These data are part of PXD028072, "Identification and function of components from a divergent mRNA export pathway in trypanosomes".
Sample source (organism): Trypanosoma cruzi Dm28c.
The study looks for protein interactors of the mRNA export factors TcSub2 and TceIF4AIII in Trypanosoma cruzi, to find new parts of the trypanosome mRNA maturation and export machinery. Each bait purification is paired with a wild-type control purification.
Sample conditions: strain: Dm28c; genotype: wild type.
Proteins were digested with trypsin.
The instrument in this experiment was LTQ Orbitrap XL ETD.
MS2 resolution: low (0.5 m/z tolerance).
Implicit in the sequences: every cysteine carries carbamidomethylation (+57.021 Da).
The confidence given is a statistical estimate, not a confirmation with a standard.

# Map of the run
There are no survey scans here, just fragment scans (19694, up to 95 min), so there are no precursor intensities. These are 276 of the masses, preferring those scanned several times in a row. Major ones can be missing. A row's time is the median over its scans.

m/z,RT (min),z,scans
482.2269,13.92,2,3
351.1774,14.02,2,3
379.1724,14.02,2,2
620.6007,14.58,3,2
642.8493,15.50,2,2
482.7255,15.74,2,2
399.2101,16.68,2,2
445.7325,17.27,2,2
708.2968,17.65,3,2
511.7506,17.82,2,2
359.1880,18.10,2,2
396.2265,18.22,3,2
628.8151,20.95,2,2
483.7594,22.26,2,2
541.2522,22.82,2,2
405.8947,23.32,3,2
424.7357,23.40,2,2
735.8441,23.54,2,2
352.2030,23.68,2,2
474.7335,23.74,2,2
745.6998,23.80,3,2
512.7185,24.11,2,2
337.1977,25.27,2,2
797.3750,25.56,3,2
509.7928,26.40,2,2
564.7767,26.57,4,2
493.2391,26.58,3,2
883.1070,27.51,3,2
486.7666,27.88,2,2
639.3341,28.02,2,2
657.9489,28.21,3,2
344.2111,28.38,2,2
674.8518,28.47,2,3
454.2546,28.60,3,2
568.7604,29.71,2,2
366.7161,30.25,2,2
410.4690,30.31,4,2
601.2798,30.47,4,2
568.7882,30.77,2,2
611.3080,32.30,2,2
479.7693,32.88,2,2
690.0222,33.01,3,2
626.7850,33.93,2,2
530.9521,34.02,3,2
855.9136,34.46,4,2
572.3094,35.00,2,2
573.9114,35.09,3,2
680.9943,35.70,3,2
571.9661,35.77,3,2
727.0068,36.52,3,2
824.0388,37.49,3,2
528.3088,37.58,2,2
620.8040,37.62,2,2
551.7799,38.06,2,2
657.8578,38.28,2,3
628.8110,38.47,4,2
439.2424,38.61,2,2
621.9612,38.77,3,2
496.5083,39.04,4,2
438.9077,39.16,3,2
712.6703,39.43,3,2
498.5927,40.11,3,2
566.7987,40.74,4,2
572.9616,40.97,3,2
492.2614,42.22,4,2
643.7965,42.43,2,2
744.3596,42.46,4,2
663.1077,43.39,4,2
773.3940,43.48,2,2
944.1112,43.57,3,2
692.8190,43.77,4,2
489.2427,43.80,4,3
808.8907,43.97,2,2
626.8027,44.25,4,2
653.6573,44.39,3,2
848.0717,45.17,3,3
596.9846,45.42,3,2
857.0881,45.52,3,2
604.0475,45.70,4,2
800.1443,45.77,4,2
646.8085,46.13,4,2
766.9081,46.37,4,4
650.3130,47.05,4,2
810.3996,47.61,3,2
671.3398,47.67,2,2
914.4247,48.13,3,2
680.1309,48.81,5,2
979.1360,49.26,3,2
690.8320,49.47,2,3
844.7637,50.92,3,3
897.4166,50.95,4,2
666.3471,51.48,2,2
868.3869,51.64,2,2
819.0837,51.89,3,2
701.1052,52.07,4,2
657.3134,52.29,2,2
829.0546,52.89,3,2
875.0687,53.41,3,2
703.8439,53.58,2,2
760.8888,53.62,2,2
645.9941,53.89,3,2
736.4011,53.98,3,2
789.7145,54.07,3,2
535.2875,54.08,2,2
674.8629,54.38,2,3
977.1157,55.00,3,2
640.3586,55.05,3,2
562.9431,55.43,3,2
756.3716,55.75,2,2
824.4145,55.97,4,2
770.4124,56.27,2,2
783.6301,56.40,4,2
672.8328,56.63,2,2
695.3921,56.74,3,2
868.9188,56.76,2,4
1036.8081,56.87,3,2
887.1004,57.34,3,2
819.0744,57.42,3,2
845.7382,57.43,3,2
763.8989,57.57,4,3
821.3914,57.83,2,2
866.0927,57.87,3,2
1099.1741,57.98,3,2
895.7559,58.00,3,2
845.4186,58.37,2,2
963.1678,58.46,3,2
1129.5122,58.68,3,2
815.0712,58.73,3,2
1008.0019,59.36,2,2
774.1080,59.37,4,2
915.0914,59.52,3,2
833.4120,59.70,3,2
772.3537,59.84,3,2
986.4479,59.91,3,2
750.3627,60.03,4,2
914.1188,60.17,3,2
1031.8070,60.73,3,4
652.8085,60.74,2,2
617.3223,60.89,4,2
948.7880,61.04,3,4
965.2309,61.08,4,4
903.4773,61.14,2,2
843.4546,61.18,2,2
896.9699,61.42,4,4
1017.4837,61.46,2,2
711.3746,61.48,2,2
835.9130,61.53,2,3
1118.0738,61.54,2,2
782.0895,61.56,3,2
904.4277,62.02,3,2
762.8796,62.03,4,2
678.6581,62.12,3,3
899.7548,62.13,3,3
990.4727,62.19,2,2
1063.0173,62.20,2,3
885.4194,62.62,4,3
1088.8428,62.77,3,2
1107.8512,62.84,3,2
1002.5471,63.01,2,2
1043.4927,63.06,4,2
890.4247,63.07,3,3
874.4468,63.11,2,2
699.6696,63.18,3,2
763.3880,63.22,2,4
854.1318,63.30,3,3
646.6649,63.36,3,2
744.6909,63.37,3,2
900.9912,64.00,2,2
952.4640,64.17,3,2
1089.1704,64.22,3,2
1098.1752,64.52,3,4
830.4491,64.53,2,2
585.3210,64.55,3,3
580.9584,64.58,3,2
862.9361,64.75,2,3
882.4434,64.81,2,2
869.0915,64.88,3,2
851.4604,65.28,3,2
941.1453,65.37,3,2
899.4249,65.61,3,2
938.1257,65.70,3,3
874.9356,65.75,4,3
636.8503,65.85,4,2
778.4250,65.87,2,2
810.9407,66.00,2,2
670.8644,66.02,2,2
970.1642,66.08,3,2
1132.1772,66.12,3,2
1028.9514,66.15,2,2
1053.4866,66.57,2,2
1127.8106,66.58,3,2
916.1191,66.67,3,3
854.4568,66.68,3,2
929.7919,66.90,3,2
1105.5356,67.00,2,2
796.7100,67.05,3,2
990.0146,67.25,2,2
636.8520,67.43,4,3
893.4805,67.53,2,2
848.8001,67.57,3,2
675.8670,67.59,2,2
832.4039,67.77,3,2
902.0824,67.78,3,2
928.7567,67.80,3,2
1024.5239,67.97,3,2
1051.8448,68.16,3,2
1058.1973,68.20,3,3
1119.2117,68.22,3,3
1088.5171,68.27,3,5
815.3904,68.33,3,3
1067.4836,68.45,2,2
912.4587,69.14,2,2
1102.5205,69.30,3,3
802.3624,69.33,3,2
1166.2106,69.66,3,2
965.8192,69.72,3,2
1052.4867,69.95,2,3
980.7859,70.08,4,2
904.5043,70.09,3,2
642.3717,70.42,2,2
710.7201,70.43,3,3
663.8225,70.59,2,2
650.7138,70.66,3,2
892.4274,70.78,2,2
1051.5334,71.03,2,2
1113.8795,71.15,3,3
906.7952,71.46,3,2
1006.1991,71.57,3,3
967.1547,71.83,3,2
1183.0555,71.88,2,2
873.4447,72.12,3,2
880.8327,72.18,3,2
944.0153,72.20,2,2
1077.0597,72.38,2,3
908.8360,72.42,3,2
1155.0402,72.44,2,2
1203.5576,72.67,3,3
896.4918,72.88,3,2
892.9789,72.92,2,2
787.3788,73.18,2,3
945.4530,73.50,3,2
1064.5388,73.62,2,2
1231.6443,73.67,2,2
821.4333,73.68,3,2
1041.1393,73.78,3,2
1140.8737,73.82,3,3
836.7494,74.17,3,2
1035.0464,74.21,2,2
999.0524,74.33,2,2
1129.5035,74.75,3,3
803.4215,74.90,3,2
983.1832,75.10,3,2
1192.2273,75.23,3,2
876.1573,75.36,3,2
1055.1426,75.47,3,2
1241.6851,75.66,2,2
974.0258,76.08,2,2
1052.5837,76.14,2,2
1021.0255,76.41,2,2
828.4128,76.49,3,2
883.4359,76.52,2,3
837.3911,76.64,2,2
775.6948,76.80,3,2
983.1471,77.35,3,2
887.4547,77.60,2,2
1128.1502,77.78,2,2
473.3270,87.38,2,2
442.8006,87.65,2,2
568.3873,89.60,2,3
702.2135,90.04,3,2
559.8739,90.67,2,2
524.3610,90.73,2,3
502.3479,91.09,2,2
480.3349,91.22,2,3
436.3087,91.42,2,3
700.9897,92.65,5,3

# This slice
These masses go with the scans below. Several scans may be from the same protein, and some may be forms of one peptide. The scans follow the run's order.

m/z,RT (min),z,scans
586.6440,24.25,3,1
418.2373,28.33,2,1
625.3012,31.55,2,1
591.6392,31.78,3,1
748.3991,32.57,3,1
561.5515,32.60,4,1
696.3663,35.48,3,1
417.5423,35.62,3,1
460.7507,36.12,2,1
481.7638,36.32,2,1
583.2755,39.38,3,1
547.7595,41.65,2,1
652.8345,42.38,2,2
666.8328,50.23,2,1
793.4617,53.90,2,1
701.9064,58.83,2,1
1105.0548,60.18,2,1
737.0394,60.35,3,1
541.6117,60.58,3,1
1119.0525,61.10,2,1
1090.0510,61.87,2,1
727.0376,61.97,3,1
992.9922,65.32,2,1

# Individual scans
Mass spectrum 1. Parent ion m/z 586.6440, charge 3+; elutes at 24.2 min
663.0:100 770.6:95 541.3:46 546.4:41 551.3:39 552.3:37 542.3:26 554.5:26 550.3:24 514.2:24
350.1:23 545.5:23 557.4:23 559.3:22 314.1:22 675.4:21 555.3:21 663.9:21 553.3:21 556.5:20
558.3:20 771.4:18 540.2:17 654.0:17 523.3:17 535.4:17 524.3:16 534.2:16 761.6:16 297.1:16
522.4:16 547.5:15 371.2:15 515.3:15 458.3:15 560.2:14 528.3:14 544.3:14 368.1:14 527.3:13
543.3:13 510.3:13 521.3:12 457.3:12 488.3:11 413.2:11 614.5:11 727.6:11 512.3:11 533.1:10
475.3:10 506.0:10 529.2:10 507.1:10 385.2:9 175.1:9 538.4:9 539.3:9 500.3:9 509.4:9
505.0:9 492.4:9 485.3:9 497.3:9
Candidates, best first:
#1 AFSKPHASEKEAVASAK | almost certain
Protein: ATP synthase F1 subunit gamma protein (TCDM_04251, V5BLX9)
Labelled peaks:
663.0:100[y13 2+] 770.6:95[y15 2+] 541.3:46[?] 546.4:41[y6] 551.3:39[?] 552.3:37[?] 542.3:26[?] 554.5:26[?] 550.3:24[?] 514.2:24[?]
350.1:23[?] 545.5:23[?] 557.4:23[?] 559.3:22[?] 314.1:22[?] 675.4:21[y7] 555.3:21[?] 663.9:21[?] 553.3:21[?] 556.5:20[?]
558.3:20[?] 771.4:18[?] 540.2:17[?] 654.0:17[?] 523.3:17[?] 535.4:17[?] 524.3:16[?] 534.2:16[?] 761.6:16[?] 297.1:16[?]
522.4:16[?] 547.5:15[y6 isotope] 371.2:15[?] 515.3:15[?] 458.3:15[?] 560.2:14[?] 528.3:14[?] 544.3:14[?] 368.1:14[?] 527.3:13[?]
543.3:13[?] 510.3:13[y10 2+] 521.3:12[?] 457.3:12[?] 488.3:11[?] 413.2:11[?] 614.5:11[y12 2+] 727.6:11[?] 512.3:11[?] 533.1:10[?]
475.3:10[y5] 506.0:10[?] 529.2:10[?] 507.1:10[?] 385.2:9[?] 175.1:9[?] 538.4:9[?] 539.3:9[?] 500.3:9[?] 509.4:9[?]
505.0:9[?] 492.4:9[?] 485.3:9[?] 497.3:9[?]

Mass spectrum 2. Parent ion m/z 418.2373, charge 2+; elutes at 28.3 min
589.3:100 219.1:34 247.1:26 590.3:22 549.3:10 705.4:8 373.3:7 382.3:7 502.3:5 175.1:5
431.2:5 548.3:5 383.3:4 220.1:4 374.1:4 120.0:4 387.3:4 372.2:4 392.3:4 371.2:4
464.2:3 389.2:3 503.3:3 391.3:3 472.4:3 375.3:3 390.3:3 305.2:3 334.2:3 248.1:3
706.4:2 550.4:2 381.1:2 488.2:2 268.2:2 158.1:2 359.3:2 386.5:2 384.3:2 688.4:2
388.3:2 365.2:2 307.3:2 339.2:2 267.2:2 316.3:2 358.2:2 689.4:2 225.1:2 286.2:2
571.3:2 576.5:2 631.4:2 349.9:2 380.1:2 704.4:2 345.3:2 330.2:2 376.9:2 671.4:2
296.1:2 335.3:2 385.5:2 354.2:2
Candidates, best first:
#1 FVSAGVQK | almost certain
Protein: ATP synthase F1 subunit gamma protein (TCDM_04251, V5BLX9)
Labelled peaks:
589.3:100[y6] 219.1:34[a2] 247.1:26[b2] 590.3:22[y6 isotope] 549.3:10[?] 705.4:8[?] 373.3:7[?] 382.3:7[?] 502.3:5[y5] 175.1:5[?]
431.2:5[y4] 548.3:5[?] 383.3:4[?] 220.1:4[?] 374.1:4[?] 120.0:4[?] 387.3:4[?] 372.2:4[?] 392.3:4[?] 371.2:4[?]
464.2:3[?] 389.2:3[?] 503.3:3[?] 391.3:3[?] 472.4:3[?] 375.3:3[?] 390.3:3[?] 305.2:3[?] 334.2:3[b3] 248.1:3[?]
706.4:2[?] 550.4:2[?] 381.1:2[?] 488.2:2[?] 268.2:2[?] 158.1:2[?] 359.3:2[?] 386.5:2[?] 384.3:2[?] 688.4:2[y7]
388.3:2[?] 365.2:2[?] 307.3:2[?] 339.2:2[?] 267.2:2[?] 316.3:2[?] 358.2:2[?] 689.4:2[?] 225.1:2[?] 286.2:2[?]
571.3:2[?] 576.5:2[?] 631.4:2[?] 349.9:2[?] 380.1:2[?] 704.4:2[?] 345.3:2[?] 330.2:2[?] 376.9:2[?] 671.4:2[?]
296.1:2[?] 335.3:2[?] 385.5:2[?] 354.2:2[?]

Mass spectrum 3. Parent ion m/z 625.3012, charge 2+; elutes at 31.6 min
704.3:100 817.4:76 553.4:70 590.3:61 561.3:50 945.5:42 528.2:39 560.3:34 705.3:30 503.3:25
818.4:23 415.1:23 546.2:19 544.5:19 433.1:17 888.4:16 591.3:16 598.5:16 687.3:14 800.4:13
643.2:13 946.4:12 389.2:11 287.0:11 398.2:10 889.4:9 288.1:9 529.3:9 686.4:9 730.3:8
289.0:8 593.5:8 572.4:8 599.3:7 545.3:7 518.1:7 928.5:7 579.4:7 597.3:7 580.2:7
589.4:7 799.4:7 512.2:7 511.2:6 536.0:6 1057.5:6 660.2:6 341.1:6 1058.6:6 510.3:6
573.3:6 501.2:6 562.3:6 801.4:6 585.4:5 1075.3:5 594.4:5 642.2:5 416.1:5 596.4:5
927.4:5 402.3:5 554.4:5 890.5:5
Candidates, best first:
#1 GSCGALNSNTIR | almost certain
Protein: ATP synthase F1 subunit gamma protein (TCDM_04251, V5BLX9)
Labelled peaks:
704.3:100[y6] 817.4:76[y7] 553.4:70[y10 2+] 590.3:61[y5] 561.3:50[?] 945.5:42[y9] 528.2:39[b6-H2O] 560.3:34[?] 705.3:30[y6 isotope] 503.3:25[y4]
818.4:23[y7 isotope] 415.1:23[b5-H2O] 546.2:19[b6] 544.5:19[?] 433.1:17[b5] 888.4:16[y8] 591.3:16[y5 isotope] 598.5:16[?] 687.3:14[y6-NH3] 800.4:13[y7-NH3]
643.2:13[b7-NH3] 946.4:12[y9 isotope] 389.2:11[y3] 287.0:11[b3-H2O] 398.2:10[?] 889.4:9[y8 isotope] 288.1:9[y2] 529.3:9[b6-H2O isotope] 686.4:9[y6-H2O] 730.3:8[b8-NH3]
289.0:8[?] 593.5:8[?] 572.4:8[?] 599.3:7[?] 545.3:7[?] 518.1:7[?] 928.5:7[y9-NH3] 579.4:7[?] 597.3:7[?] 580.2:7[?]
589.4:7[?] 799.4:7[y7-H2O] 512.2:7[?] 511.2:6[?] 536.0:6[?] 1057.5:6[b11-H2O] 660.2:6[b7] 341.1:6[?] 1058.6:6[?] 510.3:6[?]
573.3:6[?] 501.2:6[?] 562.3:6[?] 801.4:6[y7-NH3 isotope] 585.4:5[?] 1075.3:5[b11] 594.4:5[?] 642.2:5[b7-H2O] 416.1:5[?] 596.4:5[?]
927.4:5[?] 402.3:5[?] 554.4:5[?] 890.5:5[?]

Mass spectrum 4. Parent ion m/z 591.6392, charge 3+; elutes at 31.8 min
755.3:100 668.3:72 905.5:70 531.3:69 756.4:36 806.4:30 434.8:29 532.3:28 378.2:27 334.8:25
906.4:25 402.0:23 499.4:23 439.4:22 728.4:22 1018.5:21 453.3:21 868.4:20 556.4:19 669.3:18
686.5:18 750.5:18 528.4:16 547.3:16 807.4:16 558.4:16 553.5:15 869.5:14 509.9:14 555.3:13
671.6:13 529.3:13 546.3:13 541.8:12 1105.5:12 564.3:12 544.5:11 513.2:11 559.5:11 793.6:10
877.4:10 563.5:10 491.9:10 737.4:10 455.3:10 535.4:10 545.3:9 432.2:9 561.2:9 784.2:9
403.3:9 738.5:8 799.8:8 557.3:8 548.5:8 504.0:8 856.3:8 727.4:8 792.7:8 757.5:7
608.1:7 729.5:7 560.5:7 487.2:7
Candidates, best first:
#1 STSRPYGGVLSHEQVR | almost certain
Protein: Uncharacterized protein (TCDM_05262, V5BNL1)
Labelled peaks:
755.3:100[y6] 668.3:72[y5] 905.5:70[b9] 531.3:69[y4] 756.4:36[y6 isotope] 806.4:30[b8] 434.8:29[y7 2+] 532.3:28[y4 isotope] 378.2:27[y6 2+] 334.8:25[y5 2+]
906.4:25[b9 isotope] 402.0:23[?] 499.4:23[?] 439.4:22[?] 728.4:22[?] 1018.5:21[b10] 453.3:21[b9 2+] 868.4:20[y7] 556.4:19[?] 669.3:18[y5 isotope]
686.5:18[b13 2+] 750.5:18[b14 2+] 528.4:16[?] 547.3:16[?] 807.4:16[b8 isotope] 558.4:16[?] 553.5:15[b11 2+] 869.5:14[y7 isotope] 509.9:14[b10 2+] 555.3:13[?]
671.6:13[y12 2+] 529.3:13[?] 546.3:13[?] 541.8:12[y10 2+] 1105.5:12[b11] 564.3:12[?] 544.5:11[?] 513.2:11[y4-H2O or y9 2+] 559.5:11[?] 793.6:10[?]
877.4:10[?] 563.5:10[?] 491.9:10[?] 737.4:10[y6-H2O] 455.3:10[?] 535.4:10[?] 545.3:9[?] 432.2:9[b4] 561.2:9[?] 784.2:9[?]
403.3:9[?] 738.5:8[?] 799.8:8[?] 557.3:8[?] 548.5:8[?] 504.0:8[?] 856.3:8[?] 727.4:8[?] 792.7:8[?] 757.5:7[?]
608.1:7[?] 729.5:7[?] 560.5:7[?] 487.2:7[?]

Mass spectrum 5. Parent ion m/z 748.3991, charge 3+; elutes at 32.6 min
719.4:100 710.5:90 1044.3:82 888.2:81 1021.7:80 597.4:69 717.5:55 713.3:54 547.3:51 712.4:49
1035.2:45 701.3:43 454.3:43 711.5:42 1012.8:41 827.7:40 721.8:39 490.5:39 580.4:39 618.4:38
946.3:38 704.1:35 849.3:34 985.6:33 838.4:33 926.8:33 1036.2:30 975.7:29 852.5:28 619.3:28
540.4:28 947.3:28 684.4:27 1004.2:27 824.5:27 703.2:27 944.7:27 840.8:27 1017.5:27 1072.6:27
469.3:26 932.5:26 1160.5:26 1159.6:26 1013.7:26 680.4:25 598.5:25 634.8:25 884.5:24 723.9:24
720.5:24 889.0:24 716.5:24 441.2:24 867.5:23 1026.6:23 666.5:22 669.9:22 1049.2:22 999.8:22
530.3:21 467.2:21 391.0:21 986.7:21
Candidates, best first:
#1 RAQIAGLQSAASSTRPTPSSTR | highly likely
Protein: Hook complex protein, conserved (C4B63_43g202, A0A2V2V7B4)
Labelled peaks:
719.4:100[?] 710.5:90[b7] 1044.3:82[y21 2+] 888.2:81[y18 2+] 1021.7:80[?] 597.4:69[b6] 717.5:55[?] 713.3:54[?] 547.3:51[y5] 712.4:49[?]
1035.2:45[b21 2+] 701.3:43[?] 454.3:43[?] 711.5:42[b7 isotope] 1012.8:41[?] 827.7:40[?] 721.8:39[?] 490.5:39[?] 580.4:39[?] 618.4:38[?]
946.3:38[?] 704.1:35[?] 849.3:34[b17 2+] 985.6:33[?] 838.4:33[b8] 926.8:33[?] 1036.2:30[?] 975.7:29[b20-H2O 2+] 852.5:28[y17 2+] 619.3:28[?]
540.4:28[b5] 947.3:28[?] 684.4:27[?] 1004.2:27[?] 824.5:27[?] 703.2:27[y14 2+] 944.7:27[y19 2+] 840.8:27[?] 1017.5:27[?] 1072.6:27[y10-NH3]
469.3:26[b4] 932.5:26[?] 1160.5:26[?] 1159.6:26[?] 1013.7:26[?] 680.4:25[?] 598.5:25[b6 isotope] 634.8:25[?] 884.5:24[y8-NH3] 723.9:24[?]
720.5:24[?] 889.0:24[?] 716.5:24[?] 441.2:24[?] 867.5:23[?] 1026.6:23[?] 666.5:22[?] 669.9:22[?] 1049.2:22[?] 999.8:22[?]
530.3:21[y5-NH3] 467.2:21[?] 391.0:21[?] 986.7:21[?]

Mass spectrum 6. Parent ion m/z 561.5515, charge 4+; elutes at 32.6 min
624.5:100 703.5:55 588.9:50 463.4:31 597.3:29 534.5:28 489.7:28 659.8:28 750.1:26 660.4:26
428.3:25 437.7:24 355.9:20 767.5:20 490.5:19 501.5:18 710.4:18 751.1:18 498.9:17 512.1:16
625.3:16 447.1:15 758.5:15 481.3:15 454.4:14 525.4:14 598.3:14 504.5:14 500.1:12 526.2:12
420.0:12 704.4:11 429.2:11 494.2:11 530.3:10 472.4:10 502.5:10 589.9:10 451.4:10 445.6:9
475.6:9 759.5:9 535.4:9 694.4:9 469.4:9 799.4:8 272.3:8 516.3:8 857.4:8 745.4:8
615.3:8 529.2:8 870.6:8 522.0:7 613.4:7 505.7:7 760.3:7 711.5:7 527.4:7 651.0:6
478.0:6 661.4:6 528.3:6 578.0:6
The same neutral mass as scan 5, in a different charge state and at about the same time. The peaks in common include scan 5's b6, b7 and y14 2+.
Candidates, best first:
#1 RAQIAGLQSAASSTRPTPSSTR | almost certain
Protein: Hook complex protein, conserved (C4B63_43g202, A0A2V2V7B4)
Labelled peaks:
624.5:100[y12 2+] 703.5:55[y14 2+] 588.9:50[y11 2+] 463.4:31[b9 2+] 597.3:29[b6] 534.5:28[b11 2+] 489.7:28[?] 659.8:28[y13 2+] 750.1:26[b15 2+] 660.4:26[?]
428.3:25[?] 437.7:24[?] 355.9:20[b7 2+ or b3] 767.5:20[y15 2+] 490.5:19[?] 501.5:18[?] 710.4:18[b7] 751.1:18[?] 498.9:17[b10 2+] 512.1:16[?]
625.3:16[?] 447.1:15[?] 758.5:15[?] 481.3:15[?] 454.4:14[?] 525.4:14[?] 598.3:14[b6 isotope] 504.5:14[?] 500.1:12[?] 526.2:12[?]
420.0:12[?] 704.4:11[?] 429.2:11[?] 494.2:11[?] 530.3:10[?] 472.4:10[?] 502.5:10[?] 589.9:10[?] 451.4:10[y8 2+ or b4-H2O] 445.6:9[?]
475.6:9[?] 759.5:9[?] 535.4:9[?] 694.4:9[?] 469.4:9[b4 or y14 3+] 799.4:8[?] 272.3:8[?] 516.3:8[?] 857.4:8[?] 745.4:8[y7]
615.3:8[y12-H2O 2+] 529.2:8[y5-H2O] 870.6:8[?] 522.0:7[?] 613.4:7[?] 505.7:7[?] 760.3:7[?] 711.5:7[b7 isotope] 527.4:7[?] 651.0:6[?]
478.0:6[?] 661.4:6[?] 528.3:6[?] 578.0:6[b12 2+]

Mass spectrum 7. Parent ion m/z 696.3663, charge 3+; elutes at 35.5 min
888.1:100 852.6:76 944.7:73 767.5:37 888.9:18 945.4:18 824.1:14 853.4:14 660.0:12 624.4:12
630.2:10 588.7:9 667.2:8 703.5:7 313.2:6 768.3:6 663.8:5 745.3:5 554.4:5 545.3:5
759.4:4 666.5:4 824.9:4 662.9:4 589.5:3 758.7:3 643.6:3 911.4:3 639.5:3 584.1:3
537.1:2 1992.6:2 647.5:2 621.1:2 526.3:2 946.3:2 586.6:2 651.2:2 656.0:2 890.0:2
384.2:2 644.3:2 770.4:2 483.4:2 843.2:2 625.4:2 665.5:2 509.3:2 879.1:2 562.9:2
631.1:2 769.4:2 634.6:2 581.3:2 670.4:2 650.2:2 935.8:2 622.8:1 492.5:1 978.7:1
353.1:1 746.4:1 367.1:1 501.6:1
Relative to scan 5, the neutral mass is about 156.10 Da lighter. Recurring here: that scan's y14 2+, y17 2+, y18 2+ and y19 2+. Moved by the same mass: scan 5's b4 to 313.2 (b3 here), b5 to 384.2 (b4 here), b7 to 554.4 (b6 here).
Candidates, best first:
#1 AQIAGLQSAASSTRPTPSSTR | almost certain
Protein: Hook complex protein, conserved (C4B63_43g202, A0A2V2V7B4)
Labelled peaks:
888.1:100[y18 2+] 852.6:76[y17 2+] 944.7:73[y19 2+] 767.5:37[y15 2+] 888.9:18[?] 945.4:18[?] 824.1:14[y16 2+] 853.4:14[?] 660.0:12[y13 2+] 624.4:12[y12 2+]
630.2:10[y19 3+ or y6-H2O] 588.7:9[y11 2+] 667.2:8[?] 703.5:7[y14 2+] 313.2:6[b3] 768.3:6[?] 663.8:5[?] 745.3:5[y7] 554.4:5[b6] 545.3:5[y10 2+]
759.4:4[?] 666.5:4[?] 824.9:4[?] 662.9:4[b14-H2O 2+] 589.5:3[?] 758.7:3[?] 643.6:3[?] 911.4:3[b10] 639.5:3[?] 584.1:3[?]
537.1:2[?] 1992.6:2[?] 647.5:2[?] 621.1:2[?] 526.3:2[a6] 946.3:2[?] 586.6:2[?] 651.2:2[?] 656.0:2[?] 890.0:2[?]
384.2:2[b4] 644.3:2[?] 770.4:2[?] 483.4:2[?] 843.2:2[?] 625.4:2[?] 665.5:2[?] 509.3:2[?] 879.1:2[?] 562.9:2[?]
631.1:2[?] 769.4:2[?] 634.6:2[?] 581.3:2[?] 670.4:2[?] 650.2:2[?] 935.8:2[?] 622.8:1[?] 492.5:1[?] 978.7:1[?]
353.1:1[?] 746.4:1[y7 isotope] 367.1:1[?] 501.6:1[?]

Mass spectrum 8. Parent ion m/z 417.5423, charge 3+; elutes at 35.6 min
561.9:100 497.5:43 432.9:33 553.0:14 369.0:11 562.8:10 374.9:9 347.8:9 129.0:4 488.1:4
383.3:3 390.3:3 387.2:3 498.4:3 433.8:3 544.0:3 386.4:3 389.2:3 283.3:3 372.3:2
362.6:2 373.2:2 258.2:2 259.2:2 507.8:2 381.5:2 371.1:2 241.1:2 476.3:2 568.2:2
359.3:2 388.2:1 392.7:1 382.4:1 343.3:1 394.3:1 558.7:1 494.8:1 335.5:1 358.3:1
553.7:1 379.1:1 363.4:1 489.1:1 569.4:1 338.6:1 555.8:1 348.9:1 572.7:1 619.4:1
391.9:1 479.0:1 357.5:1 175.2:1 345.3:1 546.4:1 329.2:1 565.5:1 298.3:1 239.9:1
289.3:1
Candidates, best first:
#1 GAEEGLESFRR | highly likely
Protein: Hook complex protein, conserved (C4B63_43g202, A0A2V2V7B4)
Labelled peaks:
561.9:100[y9 2+] 497.5:43[y8 2+] 432.9:33[y7 2+] 553.0:14[y9-H2O 2+] 369.0:11[b4-H2O or y9-H2O 3+] 562.8:10[?] 374.9:9[y9 3+] 347.8:9[y5 2+] 129.0:4[b2] 488.1:4[?]
383.3:3[?] 390.3:3[?] 387.2:3[?] 498.4:3[?] 433.8:3[?] 544.0:3[?] 386.4:3[?] 389.2:3[?] 283.3:3[?] 372.3:2[?]
362.6:2[?] 373.2:2[?] 258.2:2[b3] 259.2:2[?] 507.8:2[?] 381.5:2[?] 371.1:2[?] 241.1:2[?] 476.3:2[?] 568.2:2[?]
359.3:2[?] 388.2:1[?] 392.7:1[?] 382.4:1[?] 343.3:1[?] 394.3:1[?] 558.7:1[?] 494.8:1[?] 335.5:1[?] 358.3:1[?]
553.7:1[?] 379.1:1[?] 363.4:1[?] 489.1:1[?] 569.4:1[?] 338.6:1[?] 555.8:1[?] 348.9:1[?] 572.7:1[?] 619.4:1[?]
391.9:1[?] 479.0:1[?] 357.5:1[?] 175.2:1[?] 345.3:1[?] 546.4:1[?] 329.2:1[?] 565.5:1[?] 298.3:1[?] 239.9:1[?]
289.3:1[?]

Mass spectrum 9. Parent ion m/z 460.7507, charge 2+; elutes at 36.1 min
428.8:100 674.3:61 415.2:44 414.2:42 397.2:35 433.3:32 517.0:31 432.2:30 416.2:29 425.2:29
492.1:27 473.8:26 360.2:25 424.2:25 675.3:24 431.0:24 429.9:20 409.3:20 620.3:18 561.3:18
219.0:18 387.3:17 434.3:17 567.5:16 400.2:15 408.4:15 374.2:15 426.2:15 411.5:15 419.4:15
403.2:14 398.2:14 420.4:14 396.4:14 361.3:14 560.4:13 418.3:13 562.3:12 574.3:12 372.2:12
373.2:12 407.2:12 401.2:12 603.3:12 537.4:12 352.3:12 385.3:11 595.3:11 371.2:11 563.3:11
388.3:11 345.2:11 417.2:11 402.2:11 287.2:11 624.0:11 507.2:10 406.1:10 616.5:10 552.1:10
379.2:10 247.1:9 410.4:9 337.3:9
Candidates, best first:
#1 M(ox)VLM(ox)PIGK | almost certain
Protein: ATP synthase F1 subunit gamma protein (TCDM_04251, V5BLX9)
Labelled peaks:
428.8:100[?] 674.3:61[y6] 415.2:44[?] 414.2:42[y4] 397.2:35[?] 433.3:32[?] 517.0:31[?] 432.2:30[?] 416.2:29[?] 425.2:29[?]
492.1:27[?] 473.8:26[?] 360.2:25[b3] 424.2:25[?] 675.3:24[y6 isotope] 431.0:24[?] 429.9:20[?] 409.3:20[?] 620.3:18[?] 561.3:18[y5]
219.0:18[a2] 387.3:17[?] 434.3:17[?] 567.5:16[?] 400.2:15[?] 408.4:15[?] 374.2:15[?] 426.2:15[?] 411.5:15[?] 419.4:15[?]
403.2:14[?] 398.2:14[?] 420.4:14[?] 396.4:14[?] 361.3:14[?] 560.4:13[?] 418.3:13[?] 562.3:12[?] 574.3:12[?] 372.2:12[?]
373.2:12[?] 407.2:12[?] 401.2:12[?] 603.3:12[?] 537.4:12[?] 352.3:12[?] 385.3:11[?] 595.3:11[?] 371.2:11[?] 563.3:11[?]
388.3:11[?] 345.2:11[?] 417.2:11[?] 402.2:11[?] 287.2:11[?] 624.0:11[?] 507.2:10[b4] 406.1:10[?] 616.5:10[?] 552.1:10[?]
379.2:10[?] 247.1:9[b2] 410.4:9[?] 337.3:9[?]

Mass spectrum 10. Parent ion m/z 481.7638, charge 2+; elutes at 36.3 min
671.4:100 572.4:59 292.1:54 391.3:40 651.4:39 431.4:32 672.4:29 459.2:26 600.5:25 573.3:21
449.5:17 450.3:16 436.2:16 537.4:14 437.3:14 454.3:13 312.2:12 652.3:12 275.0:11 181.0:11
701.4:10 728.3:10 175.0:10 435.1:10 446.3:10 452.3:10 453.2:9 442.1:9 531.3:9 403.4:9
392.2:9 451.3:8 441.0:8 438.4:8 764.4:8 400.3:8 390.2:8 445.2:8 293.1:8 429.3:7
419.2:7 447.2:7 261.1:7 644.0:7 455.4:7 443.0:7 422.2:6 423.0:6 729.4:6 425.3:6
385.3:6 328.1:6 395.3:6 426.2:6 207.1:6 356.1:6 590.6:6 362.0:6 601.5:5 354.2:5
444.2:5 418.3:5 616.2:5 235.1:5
Candidates, best first:
#1 YQVIFHR | almost certain
Protein: ATP synthase F1 subunit gamma protein (TCDM_04251, V5BLX9)
Labelled peaks:
671.4:100[y5] 572.4:59[y4] 292.1:54[b2] 391.3:40[b3] 651.4:39[b5] 431.4:32[?] 672.4:29[y5 isotope] 459.2:26[y3] 600.5:25[?] 573.3:21[y4 isotope]
449.5:17[?] 450.3:16[?] 436.2:16[?] 537.4:14[?] 437.3:14[?] 454.3:13[?] 312.2:12[y2] 652.3:12[b5 isotope] 275.0:11[?] 181.0:11[?]
701.4:10[?] 728.3:10[?] 175.0:10[y1] 435.1:10[?] 446.3:10[?] 452.3:10[?] 453.2:9[?] 442.1:9[?] 531.3:9[?] 403.4:9[?]
392.2:9[b3 isotope] 451.3:8[?] 441.0:8[?] 438.4:8[?] 764.4:8[?] 400.3:8[y6 2+] 390.2:8[?] 445.2:8[?] 293.1:8[?] 429.3:7[?]
419.2:7[?] 447.2:7[?] 261.1:7[?] 644.0:7[?] 455.4:7[?] 443.0:7[?] 422.2:6[?] 423.0:6[?] 729.4:6[?] 425.3:6[?]
385.3:6[?] 328.1:6[?] 395.3:6[?] 426.2:6[?] 207.1:6[?] 356.1:6[?] 590.6:6[?] 362.0:6[?] 601.5:5[?] 354.2:5[?]
444.2:5[?] 418.3:5[?] 616.2:5[?] 235.1:5[?]

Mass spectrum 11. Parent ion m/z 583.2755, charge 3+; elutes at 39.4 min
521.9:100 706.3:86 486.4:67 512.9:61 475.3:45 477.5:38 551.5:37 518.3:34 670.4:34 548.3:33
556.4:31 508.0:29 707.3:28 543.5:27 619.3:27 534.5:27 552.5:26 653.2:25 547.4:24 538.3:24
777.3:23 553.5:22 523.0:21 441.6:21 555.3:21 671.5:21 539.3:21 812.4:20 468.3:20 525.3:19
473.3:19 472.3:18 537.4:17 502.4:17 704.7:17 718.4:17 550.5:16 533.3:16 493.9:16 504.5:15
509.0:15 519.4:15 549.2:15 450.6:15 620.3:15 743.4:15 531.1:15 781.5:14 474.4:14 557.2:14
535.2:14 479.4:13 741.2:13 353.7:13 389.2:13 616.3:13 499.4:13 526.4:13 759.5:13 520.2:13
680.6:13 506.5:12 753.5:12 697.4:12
Candidates, best first: none found

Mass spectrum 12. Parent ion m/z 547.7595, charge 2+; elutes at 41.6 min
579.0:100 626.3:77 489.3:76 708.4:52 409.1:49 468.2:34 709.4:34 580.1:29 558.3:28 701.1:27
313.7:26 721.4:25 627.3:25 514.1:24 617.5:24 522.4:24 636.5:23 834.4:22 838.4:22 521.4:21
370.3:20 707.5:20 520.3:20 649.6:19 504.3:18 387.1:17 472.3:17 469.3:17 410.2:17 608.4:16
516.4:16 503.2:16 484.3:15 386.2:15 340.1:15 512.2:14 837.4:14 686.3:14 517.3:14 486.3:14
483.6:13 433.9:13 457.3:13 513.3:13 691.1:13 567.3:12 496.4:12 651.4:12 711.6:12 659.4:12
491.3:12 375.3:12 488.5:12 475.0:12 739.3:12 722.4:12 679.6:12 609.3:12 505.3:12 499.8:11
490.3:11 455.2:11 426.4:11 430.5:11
Candidates, best first:
#1 GAEEGLESFR | more likely than not
Protein: Hook complex protein, conserved (C4B63_43g202, A0A2V2V7B4), if the peptide is right
Labelled peaks:
579.0:100[?] 626.3:77[?] 489.3:76[?] 708.4:52[y6] 409.1:49[y3] 468.2:34[?] 709.4:34[?] 580.1:29[?] 558.3:28[?] 701.1:27[?]
313.7:26[?] 721.4:25[?] 627.3:25[?] 514.1:24[?] 617.5:24[?] 522.4:24[?] 636.5:23[?] 834.4:22[?] 838.4:22[?] 521.4:21[?]
370.3:20[?] 707.5:20[?] 520.3:20[?] 649.6:19[?] 504.3:18[?] 387.1:17[b4] 472.3:17[?] 469.3:17[?] 410.2:17[y3 isotope] 608.4:16[?]
516.4:16[?] 503.2:16[?] 484.3:15[?] 386.2:15[?] 340.1:15[?] 512.2:14[?] 837.4:14[y7] 686.3:14[b7] 517.3:14[?] 486.3:14[?]
483.6:13[?] 433.9:13[?] 457.3:13[?] 513.3:13[?] 691.1:13[?] 567.3:12[?] 496.4:12[?] 651.4:12[y5] 711.6:12[?] 659.4:12[?]
491.3:12[?] 375.3:12[?] 488.5:12[?] 475.0:12[?] 739.3:12[?] 722.4:12[?] 679.6:12[?] 609.3:12[?] 505.3:12[?] 499.8:11[?]
490.3:11[?] 455.2:11[?] 426.4:11[?] 430.5:11[?]

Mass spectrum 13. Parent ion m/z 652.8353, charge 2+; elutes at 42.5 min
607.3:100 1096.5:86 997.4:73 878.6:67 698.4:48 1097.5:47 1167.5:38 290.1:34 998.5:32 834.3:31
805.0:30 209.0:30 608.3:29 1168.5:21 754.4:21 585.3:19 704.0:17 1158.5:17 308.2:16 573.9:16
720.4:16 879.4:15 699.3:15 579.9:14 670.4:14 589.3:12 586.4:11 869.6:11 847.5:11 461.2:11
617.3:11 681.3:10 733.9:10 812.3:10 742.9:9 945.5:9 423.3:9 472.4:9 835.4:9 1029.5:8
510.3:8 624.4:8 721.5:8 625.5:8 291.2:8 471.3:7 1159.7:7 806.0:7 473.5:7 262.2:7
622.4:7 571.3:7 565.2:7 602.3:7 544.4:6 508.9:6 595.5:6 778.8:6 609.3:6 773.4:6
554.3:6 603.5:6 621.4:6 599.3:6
Candidates, best first:
#1 HAVYNIPSFEK | almost certain
Protein: ATP synthase F1 subunit gamma protein (TCDM_04251, V5BLX9)
Labelled peaks:
607.3:100[y5] 1096.5:86[y9] 997.4:73[y8] 878.6:67[?] 698.4:48[b6] 1097.5:47[y9 isotope] 1167.5:38[y10] 290.1:34[b3-H2O] 998.5:32[y8 isotope] 834.3:31[y7]
805.0:30[?] 209.0:30[b2] 608.3:29[y5 isotope] 1168.5:21[y10 isotope] 754.4:21[?] 585.3:19[b5] 704.0:17[?] 1158.5:17[b10] 308.2:16[b3] 573.9:16[?]
720.4:16[y6] 879.4:15[?] 699.3:15[b6 isotope] 579.9:14[b10 2+] 670.4:14[?] 589.3:12[y5-H2O] 586.4:11[?] 869.6:11[?] 847.5:11[?] 461.2:11[?]
617.3:11[?] 681.3:10[b6-NH3] 733.9:10[?] 812.3:10[?] 742.9:9[?] 945.5:9[?] 423.3:9[y3] 472.4:9[?] 835.4:9[y7 isotope] 1029.5:8[b9]
510.3:8[y4] 624.4:8[?] 721.5:8[y6 isotope] 625.5:8[?] 291.2:8[?] 471.3:7[b4] 1159.7:7[b10 isotope] 806.0:7[?] 473.5:7[?] 262.2:7[?]
622.4:7[?] 571.3:7[?] 565.2:7[?] 602.3:7[?] 544.4:6[?] 508.9:6[?] 595.5:6[?] 778.8:6[?] 609.3:6[?] 773.4:6[?]
554.3:6[?] 603.5:6[?] 621.4:6[?] 599.3:6[?]

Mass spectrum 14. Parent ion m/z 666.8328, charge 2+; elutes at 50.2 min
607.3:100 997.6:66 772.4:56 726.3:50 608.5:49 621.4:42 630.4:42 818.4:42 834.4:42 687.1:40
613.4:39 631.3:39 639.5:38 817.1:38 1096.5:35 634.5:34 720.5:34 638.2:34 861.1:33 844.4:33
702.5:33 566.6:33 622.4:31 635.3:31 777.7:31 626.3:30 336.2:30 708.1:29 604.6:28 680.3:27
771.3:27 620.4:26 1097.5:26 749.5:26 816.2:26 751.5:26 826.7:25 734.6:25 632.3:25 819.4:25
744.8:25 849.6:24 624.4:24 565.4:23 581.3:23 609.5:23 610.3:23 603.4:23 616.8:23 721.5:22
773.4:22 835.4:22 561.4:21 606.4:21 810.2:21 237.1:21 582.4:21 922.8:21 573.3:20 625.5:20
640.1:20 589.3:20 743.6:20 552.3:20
Against scan 13, the neutral mass is about 28.00 Da heavier. Recurring here: scan 13's y5, y6, y7, y8 and y9. Shifted by that mass: scan 13's b2 to 237.1, b3 to 336.2, b5 to 613.4, b6 to 726.3.
Candidates, best first:
#1 (fo)-HAVYNIPSFEK | more likely than not
Protein: ATP synthase F1 subunit gamma protein (TCDM_04251, V5BLX9), if the peptide is right
Labelled peaks:
607.3:100[y5] 997.6:66[y8] 772.4:56[?] 726.3:50[b6] 608.5:49[?] 621.4:42[?] 630.4:42[?] 818.4:42[?] 834.4:42[y7] 687.1:40[?]
613.4:39[b5] 631.3:39[?] 639.5:38[?] 817.1:38[?] 1096.5:35[y9] 634.5:34[?] 720.5:34[y6] 638.2:34[?] 861.1:33[?] 844.4:33[?]
702.5:33[?] 566.6:33[?] 622.4:31[?] 635.3:31[?] 777.7:31[?] 626.3:30[?] 336.2:30[b3] 708.1:29[?] 604.6:28[?] 680.3:27[?]
771.3:27[?] 620.4:26[?] 1097.5:26[y9 isotope] 749.5:26[?] 816.2:26[?] 751.5:26[?] 826.7:25[?] 734.6:25[?] 632.3:25[?] 819.4:25[?]
744.8:25[?] 849.6:24[?] 624.4:24[?] 565.4:23[?] 581.3:23[?] 609.5:23[?] 610.3:23[?] 603.4:23[?] 616.8:23[?] 721.5:22[?]
773.4:22[?] 835.4:22[y7 isotope] 561.4:21[?] 606.4:21[?] 810.2:21[?] 237.1:21[b2] 582.4:21[?] 922.8:21[?] 573.3:20[?] 625.5:20[?]
640.1:20[?] 589.3:20[y5-H2O] 743.6:20[?] 552.3:20[?]

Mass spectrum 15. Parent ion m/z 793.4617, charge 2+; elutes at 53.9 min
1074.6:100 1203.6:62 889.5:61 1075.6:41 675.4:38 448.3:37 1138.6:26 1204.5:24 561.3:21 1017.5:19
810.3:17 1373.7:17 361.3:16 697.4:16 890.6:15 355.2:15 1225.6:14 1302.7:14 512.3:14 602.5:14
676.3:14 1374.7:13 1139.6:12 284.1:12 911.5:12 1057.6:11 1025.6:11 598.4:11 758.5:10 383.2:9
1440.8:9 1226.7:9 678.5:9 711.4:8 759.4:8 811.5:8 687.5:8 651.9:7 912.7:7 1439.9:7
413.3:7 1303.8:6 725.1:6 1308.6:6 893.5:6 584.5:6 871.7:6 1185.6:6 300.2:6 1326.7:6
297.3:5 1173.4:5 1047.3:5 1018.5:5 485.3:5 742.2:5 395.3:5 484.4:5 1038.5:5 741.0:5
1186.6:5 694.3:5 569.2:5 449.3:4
Candidates, best first:
#1 LVAVEGQLTNISTLK | almost certain
Protein: ATP synthase F1 subunit gamma protein (TCDM_04251, V5BLX9)
Labelled peaks:
1074.6:100[y10] 1203.6:62[y11] 889.5:61[y8] 1075.6:41[y10 isotope] 675.4:38[y6] 448.3:37[y4] 1138.6:26[b11] 1204.5:24[y11 isotope] 561.3:21[y5] 1017.5:19[y9]
810.3:17[b8] 1373.7:17[y13] 361.3:16[y3] 697.4:16[b7] 890.6:15[y8 isotope] 355.2:15[a4] 1225.6:14[b12] 1302.7:14[y12] 512.3:14[b5] 602.5:14[y11 2+]
676.3:14[y6 isotope] 1374.7:13[y13 isotope] 1139.6:12[b11 isotope] 284.1:12[b3] 911.5:12[b9] 1057.6:11[y10-NH3] 1025.6:11[b10] 598.4:11[?] 758.5:10[y7-H2O] 383.2:9[b4]
1440.8:9[?] 1226.7:9[b12 isotope] 678.5:9[y13-H2O 2+] 711.4:8[?] 759.4:8[?] 811.5:8[b8 isotope] 687.5:8[y13 2+] 651.9:7[y12 2+] 912.7:7[b9 isotope] 1439.9:7[b14]
413.3:7[?] 1303.8:6[y12 isotope] 725.1:6[?] 1308.6:6[b13-H2O] 893.5:6[b9-H2O] 584.5:6[?] 871.7:6[?] 1185.6:6[y11-H2O] 300.2:6[?] 1326.7:6[b13]
297.3:5[?] 1173.4:5[?] 1047.3:5[?] 1018.5:5[y9 isotope] 485.3:5[?] 742.2:5[?] 395.3:5[?] 484.4:5[a5] 1038.5:5[?] 741.0:5[?]
1186.6:5[?] 694.3:5[?] 569.2:5[b6] 449.3:4[y4 isotope]

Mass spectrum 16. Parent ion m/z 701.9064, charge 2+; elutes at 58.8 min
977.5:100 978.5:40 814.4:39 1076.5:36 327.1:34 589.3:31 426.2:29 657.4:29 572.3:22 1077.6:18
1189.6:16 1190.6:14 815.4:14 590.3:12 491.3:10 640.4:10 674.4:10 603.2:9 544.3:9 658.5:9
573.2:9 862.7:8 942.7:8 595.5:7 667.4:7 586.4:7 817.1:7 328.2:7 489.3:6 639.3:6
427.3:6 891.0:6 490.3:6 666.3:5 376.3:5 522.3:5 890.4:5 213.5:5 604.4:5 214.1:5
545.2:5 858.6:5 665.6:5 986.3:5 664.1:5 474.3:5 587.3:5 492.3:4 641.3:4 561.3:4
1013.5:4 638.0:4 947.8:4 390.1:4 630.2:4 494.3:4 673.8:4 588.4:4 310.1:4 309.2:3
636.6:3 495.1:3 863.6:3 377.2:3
Candidates, best first:
#1 NVLVYIPITTNR | almost certain
Protein: ATP synthase F1 subunit gamma protein (TCDM_04251, V5BLX9)
Labelled peaks:
977.5:100[y8] 978.5:40[y8 isotope] 814.4:39[y7] 1076.5:36[y9] 327.1:34[b3] 589.3:31[b5] 426.2:29[b4] 657.4:29[?] 572.3:22[b5-NH3] 1077.6:18[y9 isotope]
1189.6:16[y10] 1190.6:14[y10 isotope] 815.4:14[y7 isotope] 590.3:12[b5 isotope] 491.3:10[y4] 640.4:10[?] 674.4:10[a6] 603.2:9[?] 544.3:9[?] 658.5:9[?]
573.2:9[b5-NH3 isotope] 862.7:8[?] 942.7:8[?] 595.5:7[y10 2+] 667.4:7[?] 586.4:7[?] 817.1:7[?] 328.2:7[?] 489.3:6[y8 2+] 639.3:6[?]
427.3:6[b4 isotope] 891.0:6[?] 490.3:6[?] 666.3:5[?] 376.3:5[?] 522.3:5[?] 890.4:5[?] 213.5:5[?] 604.4:5[?] 214.1:5[b2]
545.2:5[?] 858.6:5[?] 665.6:5[?] 986.3:5[?] 664.1:5[?] 474.3:5[?] 587.3:5[?] 492.3:4[y4 isotope] 641.3:4[?] 561.3:4[a5]
1013.5:4[b9] 638.0:4[?] 947.8:4[?] 390.1:4[y3] 630.2:4[?] 494.3:4[?] 673.8:4[?] 588.4:4[?] 310.1:4[b3-NH3] 309.2:3[b3-H2O]
636.6:3[?] 495.1:3[?] 863.6:3[?] 377.2:3[?]

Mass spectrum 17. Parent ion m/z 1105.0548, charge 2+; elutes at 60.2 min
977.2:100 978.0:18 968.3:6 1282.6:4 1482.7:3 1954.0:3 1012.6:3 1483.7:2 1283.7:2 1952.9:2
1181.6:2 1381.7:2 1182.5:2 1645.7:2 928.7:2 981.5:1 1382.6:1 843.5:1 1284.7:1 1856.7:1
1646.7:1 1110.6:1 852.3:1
Candidates, best first:
#1 NAAPPLYTVTAEEYETVAAAK | almost certain
Protein: Hook complex protein, conserved (C4B63_43g202, A0A2V2V7B4)
Labelled peaks:
977.2:100[y18 2+] 978.0:18[?] 968.3:6[?] 1282.6:4[y12] 1482.7:3[y14] 1954.0:3[y18 isotope] 1012.6:3[y19 2+] 1483.7:2[y14 isotope] 1283.7:2[y12 isotope] 1952.9:2[y18]
1181.6:2[?] 1381.7:2[?] 1182.5:2[?] 1645.7:2[?] 928.7:2[?] 981.5:1[y9] 1382.6:1[?] 843.5:1[?] 1284.7:1[?] 1856.7:1[?]
1646.7:1[?] 1110.6:1[?] 852.3:1[?]

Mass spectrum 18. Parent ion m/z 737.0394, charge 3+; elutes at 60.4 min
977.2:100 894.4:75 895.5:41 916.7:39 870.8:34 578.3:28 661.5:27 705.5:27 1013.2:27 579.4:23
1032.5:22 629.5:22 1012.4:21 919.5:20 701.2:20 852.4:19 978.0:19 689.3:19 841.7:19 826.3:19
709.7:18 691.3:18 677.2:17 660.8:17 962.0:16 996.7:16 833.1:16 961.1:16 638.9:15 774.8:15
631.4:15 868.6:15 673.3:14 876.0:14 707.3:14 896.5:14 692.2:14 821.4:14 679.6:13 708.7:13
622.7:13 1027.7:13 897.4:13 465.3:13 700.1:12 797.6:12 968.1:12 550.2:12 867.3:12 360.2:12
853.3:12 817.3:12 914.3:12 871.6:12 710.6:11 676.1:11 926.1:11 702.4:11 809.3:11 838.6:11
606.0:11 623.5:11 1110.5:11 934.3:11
Candidates, best first:
#1 NAAPPLYTVTAEEYETVAAAK | highly likely
Protein: Hook complex protein, conserved (C4B63_43g202, A0A2V2V7B4)
Labelled peaks:
977.2:100[y18 2+] 894.4:75[?] 895.5:41[?] 916.7:39[b17-H2O 2+] 870.8:34[?] 578.3:28[?] 661.5:27[?] 705.5:27[?] 1013.2:27[?] 579.4:23[?]
1032.5:22[?] 629.5:22[?] 1012.4:21[y19 2+] 919.5:20[?] 701.2:20[?] 852.4:19[y8] 978.0:19[?] 689.3:19[y7] 841.7:19[?] 826.3:19[?]
709.7:18[?] 691.3:18[y13 2+] 677.2:17[?] 660.8:17[?] 962.0:16[?] 996.7:16[b19 2+] 833.1:16[?] 961.1:16[b18 2+] 638.9:15[?] 774.8:15[?]
631.4:15[?] 868.6:15[?] 673.3:14[?] 876.0:14[b16 2+] 707.3:14[?] 896.5:14[?] 692.2:14[?] 821.4:14[?] 679.6:13[b13 2+] 708.7:13[?]
622.7:13[?] 1027.7:13[?] 897.4:13[?] 465.3:13[?] 700.1:12[?] 797.6:12[?] 968.1:12[?] 550.2:12[?] 867.3:12[?] 360.2:12[y4]
853.3:12[y8 isotope] 817.3:12[?] 914.3:12[?] 871.6:12[?] 710.6:11[?] 676.1:11[?] 926.1:11[?] 702.4:11[?] 809.3:11[?] 838.6:11[?]
606.0:11[?] 623.5:11[?] 1110.5:11[y10] 934.3:11[?]

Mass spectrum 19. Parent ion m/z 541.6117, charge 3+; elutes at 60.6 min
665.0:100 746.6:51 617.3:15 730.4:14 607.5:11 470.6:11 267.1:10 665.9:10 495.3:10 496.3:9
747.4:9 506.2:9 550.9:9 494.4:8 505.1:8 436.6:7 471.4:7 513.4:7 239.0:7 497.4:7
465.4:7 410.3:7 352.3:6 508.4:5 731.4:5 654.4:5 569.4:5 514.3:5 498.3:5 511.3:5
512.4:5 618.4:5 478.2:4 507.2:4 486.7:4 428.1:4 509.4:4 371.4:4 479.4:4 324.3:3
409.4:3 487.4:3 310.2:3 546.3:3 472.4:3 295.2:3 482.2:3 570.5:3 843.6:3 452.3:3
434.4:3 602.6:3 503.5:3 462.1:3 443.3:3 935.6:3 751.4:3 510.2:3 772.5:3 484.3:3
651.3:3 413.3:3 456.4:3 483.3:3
Candidates, best first: no peptide assigned

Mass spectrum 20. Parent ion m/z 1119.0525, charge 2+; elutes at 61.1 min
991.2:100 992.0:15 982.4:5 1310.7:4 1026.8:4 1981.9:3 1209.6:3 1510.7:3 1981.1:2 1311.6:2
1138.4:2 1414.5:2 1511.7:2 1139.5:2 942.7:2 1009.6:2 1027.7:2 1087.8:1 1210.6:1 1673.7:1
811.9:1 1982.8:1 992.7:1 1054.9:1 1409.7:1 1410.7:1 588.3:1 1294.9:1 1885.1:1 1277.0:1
Candidates, best first:
#1 NAAPPLYTVTAEEYEEVAAAK | almost certain
Protein: Hook complex protein, conserved (C4B63_43g202, A0A2V2V7B4)
Labelled peaks:
991.2:100[y18 2+] 992.0:15[?] 982.4:5[?] 1310.7:4[y12] 1026.8:4[y19 2+] 1981.9:3[?] 1209.6:3[y11] 1510.7:3[y14] 1981.1:2[y18] 1311.6:2[y12 isotope]
1138.4:2[y10] 1414.5:2[?] 1511.7:2[y14 isotope] 1139.5:2[y10 isotope] 942.7:2[?] 1009.6:2[y9] 1027.7:2[?] 1087.8:1[?] 1210.6:1[?] 1673.7:1[?]
811.9:1[?] 1982.8:1[?] 992.7:1[?] 1054.9:1[?] 1409.7:1[?] 1410.7:1[?] 588.3:1[y6] 1294.9:1[?] 1885.1:1[?] 1277.0:1[?]

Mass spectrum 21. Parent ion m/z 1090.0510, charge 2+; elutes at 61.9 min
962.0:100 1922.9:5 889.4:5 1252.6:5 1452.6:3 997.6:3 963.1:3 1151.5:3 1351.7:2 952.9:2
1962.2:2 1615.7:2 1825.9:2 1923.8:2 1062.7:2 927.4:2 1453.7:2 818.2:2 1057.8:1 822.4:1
Candidates, best first:
#1 NAAPPLYTVTAEEYEAVAAAK | almost certain
Protein: Hook complex protein, conserved (C4B63_43g202, A0A2V2V7B4)
Labelled peaks:
962.0:100[y18 2+] 1922.9:5[y18] 889.4:5[?] 1252.6:5[y12] 1452.6:3[y14] 997.6:3[y19 2+] 963.1:3[?] 1151.5:3[y11] 1351.7:2[y13] 952.9:2[y18-H2O 2+]
1962.2:2[?] 1615.7:2[y15] 1825.9:2[y17] 1923.8:2[y18 isotope] 1062.7:2[?] 927.4:2[b9] 1453.7:2[y14 isotope] 818.2:2[?] 1057.8:1[?] 822.4:1[y8]

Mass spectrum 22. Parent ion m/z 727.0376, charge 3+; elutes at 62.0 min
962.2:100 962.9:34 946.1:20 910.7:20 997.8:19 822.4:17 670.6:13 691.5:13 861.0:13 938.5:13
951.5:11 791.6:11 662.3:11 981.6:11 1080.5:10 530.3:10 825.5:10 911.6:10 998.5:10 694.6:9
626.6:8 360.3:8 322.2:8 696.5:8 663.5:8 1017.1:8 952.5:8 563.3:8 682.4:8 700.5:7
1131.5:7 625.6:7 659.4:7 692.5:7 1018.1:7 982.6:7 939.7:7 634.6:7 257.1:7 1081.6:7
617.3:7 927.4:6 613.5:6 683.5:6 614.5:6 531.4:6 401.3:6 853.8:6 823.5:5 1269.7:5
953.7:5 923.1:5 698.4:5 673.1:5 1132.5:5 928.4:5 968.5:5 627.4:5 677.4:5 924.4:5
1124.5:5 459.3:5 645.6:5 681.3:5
The same neutral mass as scan 21, at another charge and at about the same time. Recurring here: that scan's b9, y8, y18 2+ and y19 2+.
Candidates, best first:
#1 NAAPPLYTVTAEEYEAVAAAK | almost certain
Protein: Hook complex protein, conserved (C4B63_43g202, A0A2V2V7B4)
Labelled peaks:
962.2:100[y18 2+] 962.9:34[?] 946.1:20[b18 2+] 910.7:20[b17 2+] 997.8:19[y19 2+] 822.4:17[y8] 670.6:13[b13-H2O 2+] 691.5:13[?] 861.0:13[b16 2+] 938.5:13[?]
951.5:11[y9] 791.6:11[?] 662.3:11[?] 981.6:11[b19 2+] 1080.5:10[y10] 530.3:10[y6] 825.5:10[b15 2+] 911.6:10[?] 998.5:10[?] 694.6:9[?]
626.6:8[y12 2+] 360.3:8[y4] 322.2:8[?] 696.5:8[?] 663.5:8[?] 1017.1:8[b20 2+] 952.5:8[y9 isotope] 563.3:8[?] 682.4:8[?] 700.5:7[?]
1131.5:7[?] 625.6:7[?] 659.4:7[y7] 692.5:7[?] 1018.1:7[?] 982.6:7[?] 939.7:7[?] 634.6:7[?] 257.1:7[b3] 1081.6:7[?]
617.3:7[?] 927.4:6[b9] 613.5:6[?] 683.5:6[?] 614.5:6[?] 531.4:6[?] 401.3:6[?] 853.8:6[?] 823.5:5[y8 isotope] 1269.7:5[?]
953.7:5[?] 923.1:5[?] 698.4:5[?] 673.1:5[?] 1132.5:5[?] 928.4:5[?] 968.5:5[?] 627.4:5[?] 677.4:5[?] 924.4:5[?]
1124.5:5[?] 459.3:5[y5] 645.6:5[?] 681.3:5[?]

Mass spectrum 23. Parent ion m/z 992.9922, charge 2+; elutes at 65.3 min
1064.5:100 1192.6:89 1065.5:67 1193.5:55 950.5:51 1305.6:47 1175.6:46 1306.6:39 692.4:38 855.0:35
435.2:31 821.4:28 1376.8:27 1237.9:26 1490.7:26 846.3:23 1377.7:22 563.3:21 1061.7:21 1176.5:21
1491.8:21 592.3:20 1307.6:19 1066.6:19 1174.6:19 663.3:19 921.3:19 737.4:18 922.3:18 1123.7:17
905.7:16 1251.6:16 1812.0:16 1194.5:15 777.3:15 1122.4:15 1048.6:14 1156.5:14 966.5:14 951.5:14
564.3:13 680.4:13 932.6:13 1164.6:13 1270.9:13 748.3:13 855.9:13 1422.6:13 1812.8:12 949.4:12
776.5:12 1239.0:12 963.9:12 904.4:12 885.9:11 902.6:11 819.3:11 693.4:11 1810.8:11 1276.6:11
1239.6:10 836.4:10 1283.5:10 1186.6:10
Candidates, best first:
#1 YLFANALQNEEEQFIR | almost certain
Protein: ATP synthase F1 subunit gamma protein (TCDM_04251, V5BLX9)
Labelled peaks:
1064.5:100[y8] 1192.6:89[y9] 1065.5:67[y8 isotope] 1193.5:55[y9 isotope] 950.5:51[y7] 1305.6:47[y10] 1175.6:46[y9-NH3] 1306.6:39[y10 isotope] 692.4:38[y5] 855.0:35[y14 2+]
435.2:31[y3] 821.4:28[y6] 1376.8:27[y11] 1237.9:26[?] 1490.7:26[y12] 846.3:23[?] 1377.7:22[y11 isotope] 563.3:21[y4] 1061.7:21[?] 1176.5:21[y9-NH3 isotope]
1491.8:21[y12 isotope] 592.3:20[b5-NH3] 1307.6:19[?] 1066.6:19[?] 1174.6:19[?] 663.3:19[b6-NH3] 921.3:19[?] 737.4:18[?] 922.3:18[?] 1123.7:17[?]
905.7:16[?] 1251.6:16[?] 1812.0:16[?] 1194.5:15[?] 777.3:15[?] 1122.4:15[?] 1048.6:14[?] 1156.5:14[?] 966.5:14[?] 951.5:14[y7 isotope]
564.3:13[?] 680.4:13[b6] 932.6:13[?] 1164.6:13[b10] 1270.9:13[?] 748.3:13[?] 855.9:13[?] 1422.6:13[b12] 1812.8:12[?] 949.4:12[?]
776.5:12[b7-NH3] 1239.0:12[?] 963.9:12[?] 904.4:12[b8-NH3] 885.9:11[?] 902.6:11[y15-H2O 2+] 819.3:11[?] 693.4:11[y5 isotope] 1810.8:11[b15] 1276.6:11[b11-NH3]
1239.6:10[?] 836.4:10[?] 1283.5:10[?] 1186.6:10[?]

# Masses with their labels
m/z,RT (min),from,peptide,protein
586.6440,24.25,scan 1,AFSKPHASEKEAVASAK,ATP synthase F1 subunit gamma protein (V5BLX9)
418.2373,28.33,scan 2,FVSAGVQK,ATP synthase F1 subunit gamma protein (V5BLX9)
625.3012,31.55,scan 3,GSCGALNSNTIR,ATP synthase F1 subunit gamma protein (V5BLX9)
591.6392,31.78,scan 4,STSRPYGGVLSHEQVR,Uncharacterized protein (V5BNL1)
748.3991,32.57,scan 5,RAQIAGLQSAASSTRPTPSSTR,"Hook complex protein, conserved (A0A2V2V7B4)"
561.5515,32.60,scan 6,RAQIAGLQSAASSTRPTPSSTR,"Hook complex protein, conserved (A0A2V2V7B4)"
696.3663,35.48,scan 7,AQIAGLQSAASSTRPTPSSTR,"Hook complex protein, conserved (A0A2V2V7B4)"
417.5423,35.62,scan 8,GAEEGLESFRR,"Hook complex protein, conserved (A0A2V2V7B4)"
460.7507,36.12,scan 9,M(ox)VLM(ox)PIGK,ATP synthase F1 subunit gamma protein (V5BLX9)
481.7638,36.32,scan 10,YQVIFHR,ATP synthase F1 subunit gamma protein (V5BLX9)
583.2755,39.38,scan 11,unknown,-
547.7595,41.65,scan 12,GAEEGLESFR (uncertain),"Hook complex protein, conserved (A0A2V2V7B4), if the peptide is right"
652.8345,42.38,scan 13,HAVYNIPSFEK,ATP synthase F1 subunit gamma protein (V5BLX9)
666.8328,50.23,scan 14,(fo)-HAVYNIPSFEK (uncertain),"ATP synthase F1 subunit gamma protein (V5BLX9), if the peptide is right"
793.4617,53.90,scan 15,LVAVEGQLTNISTLK,ATP synthase F1 subunit gamma protein (V5BLX9)
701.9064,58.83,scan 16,NVLVYIPITTNR,ATP synthase F1 subunit gamma protein (V5BLX9)
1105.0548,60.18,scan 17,NAAPPLYTVTAEEYETVAAAK,"Hook complex protein, conserved (A0A2V2V7B4)"
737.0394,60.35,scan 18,NAAPPLYTVTAEEYETVAAAK,"Hook complex protein, conserved (A0A2V2V7B4)"
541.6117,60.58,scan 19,unknown,-
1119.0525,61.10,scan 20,NAAPPLYTVTAEEYEEVAAAK,"Hook complex protein, conserved (A0A2V2V7B4)"
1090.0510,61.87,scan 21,NAAPPLYTVTAEEYEAVAAAK,"Hook complex protein, conserved (A0A2V2V7B4)"
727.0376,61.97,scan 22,NAAPPLYTVTAEEYEAVAAAK,"Hook complex protein, conserved (A0A2V2V7B4)"
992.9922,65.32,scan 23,YLFANALQNEEEQFIR,ATP synthase F1 subunit gamma protein (V5BLX9)

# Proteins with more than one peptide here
- Scans 1, 2, 3, 9, 10, 13, 15, 16 and 23: 9 peptides of ATP synthase F1 subunit gamma protein (TCDM_04251, V5BLX9). These scans cover residues 53-93, 103-110, 158-183, 201-216 and 243-257 of its 306 residues. Scan 14 may belong here too.
- Scans 5, 6, 7, 8, 17, 18, 20, 21 and 22: 6 peptides of Hook complex protein, conserved (C4B63_43g202, A0A2V2V7B4). These scans cover residues 784-794, 800-842, 970-990 and 1784-1804 of its 2831 residues. Scan 12 may belong here too.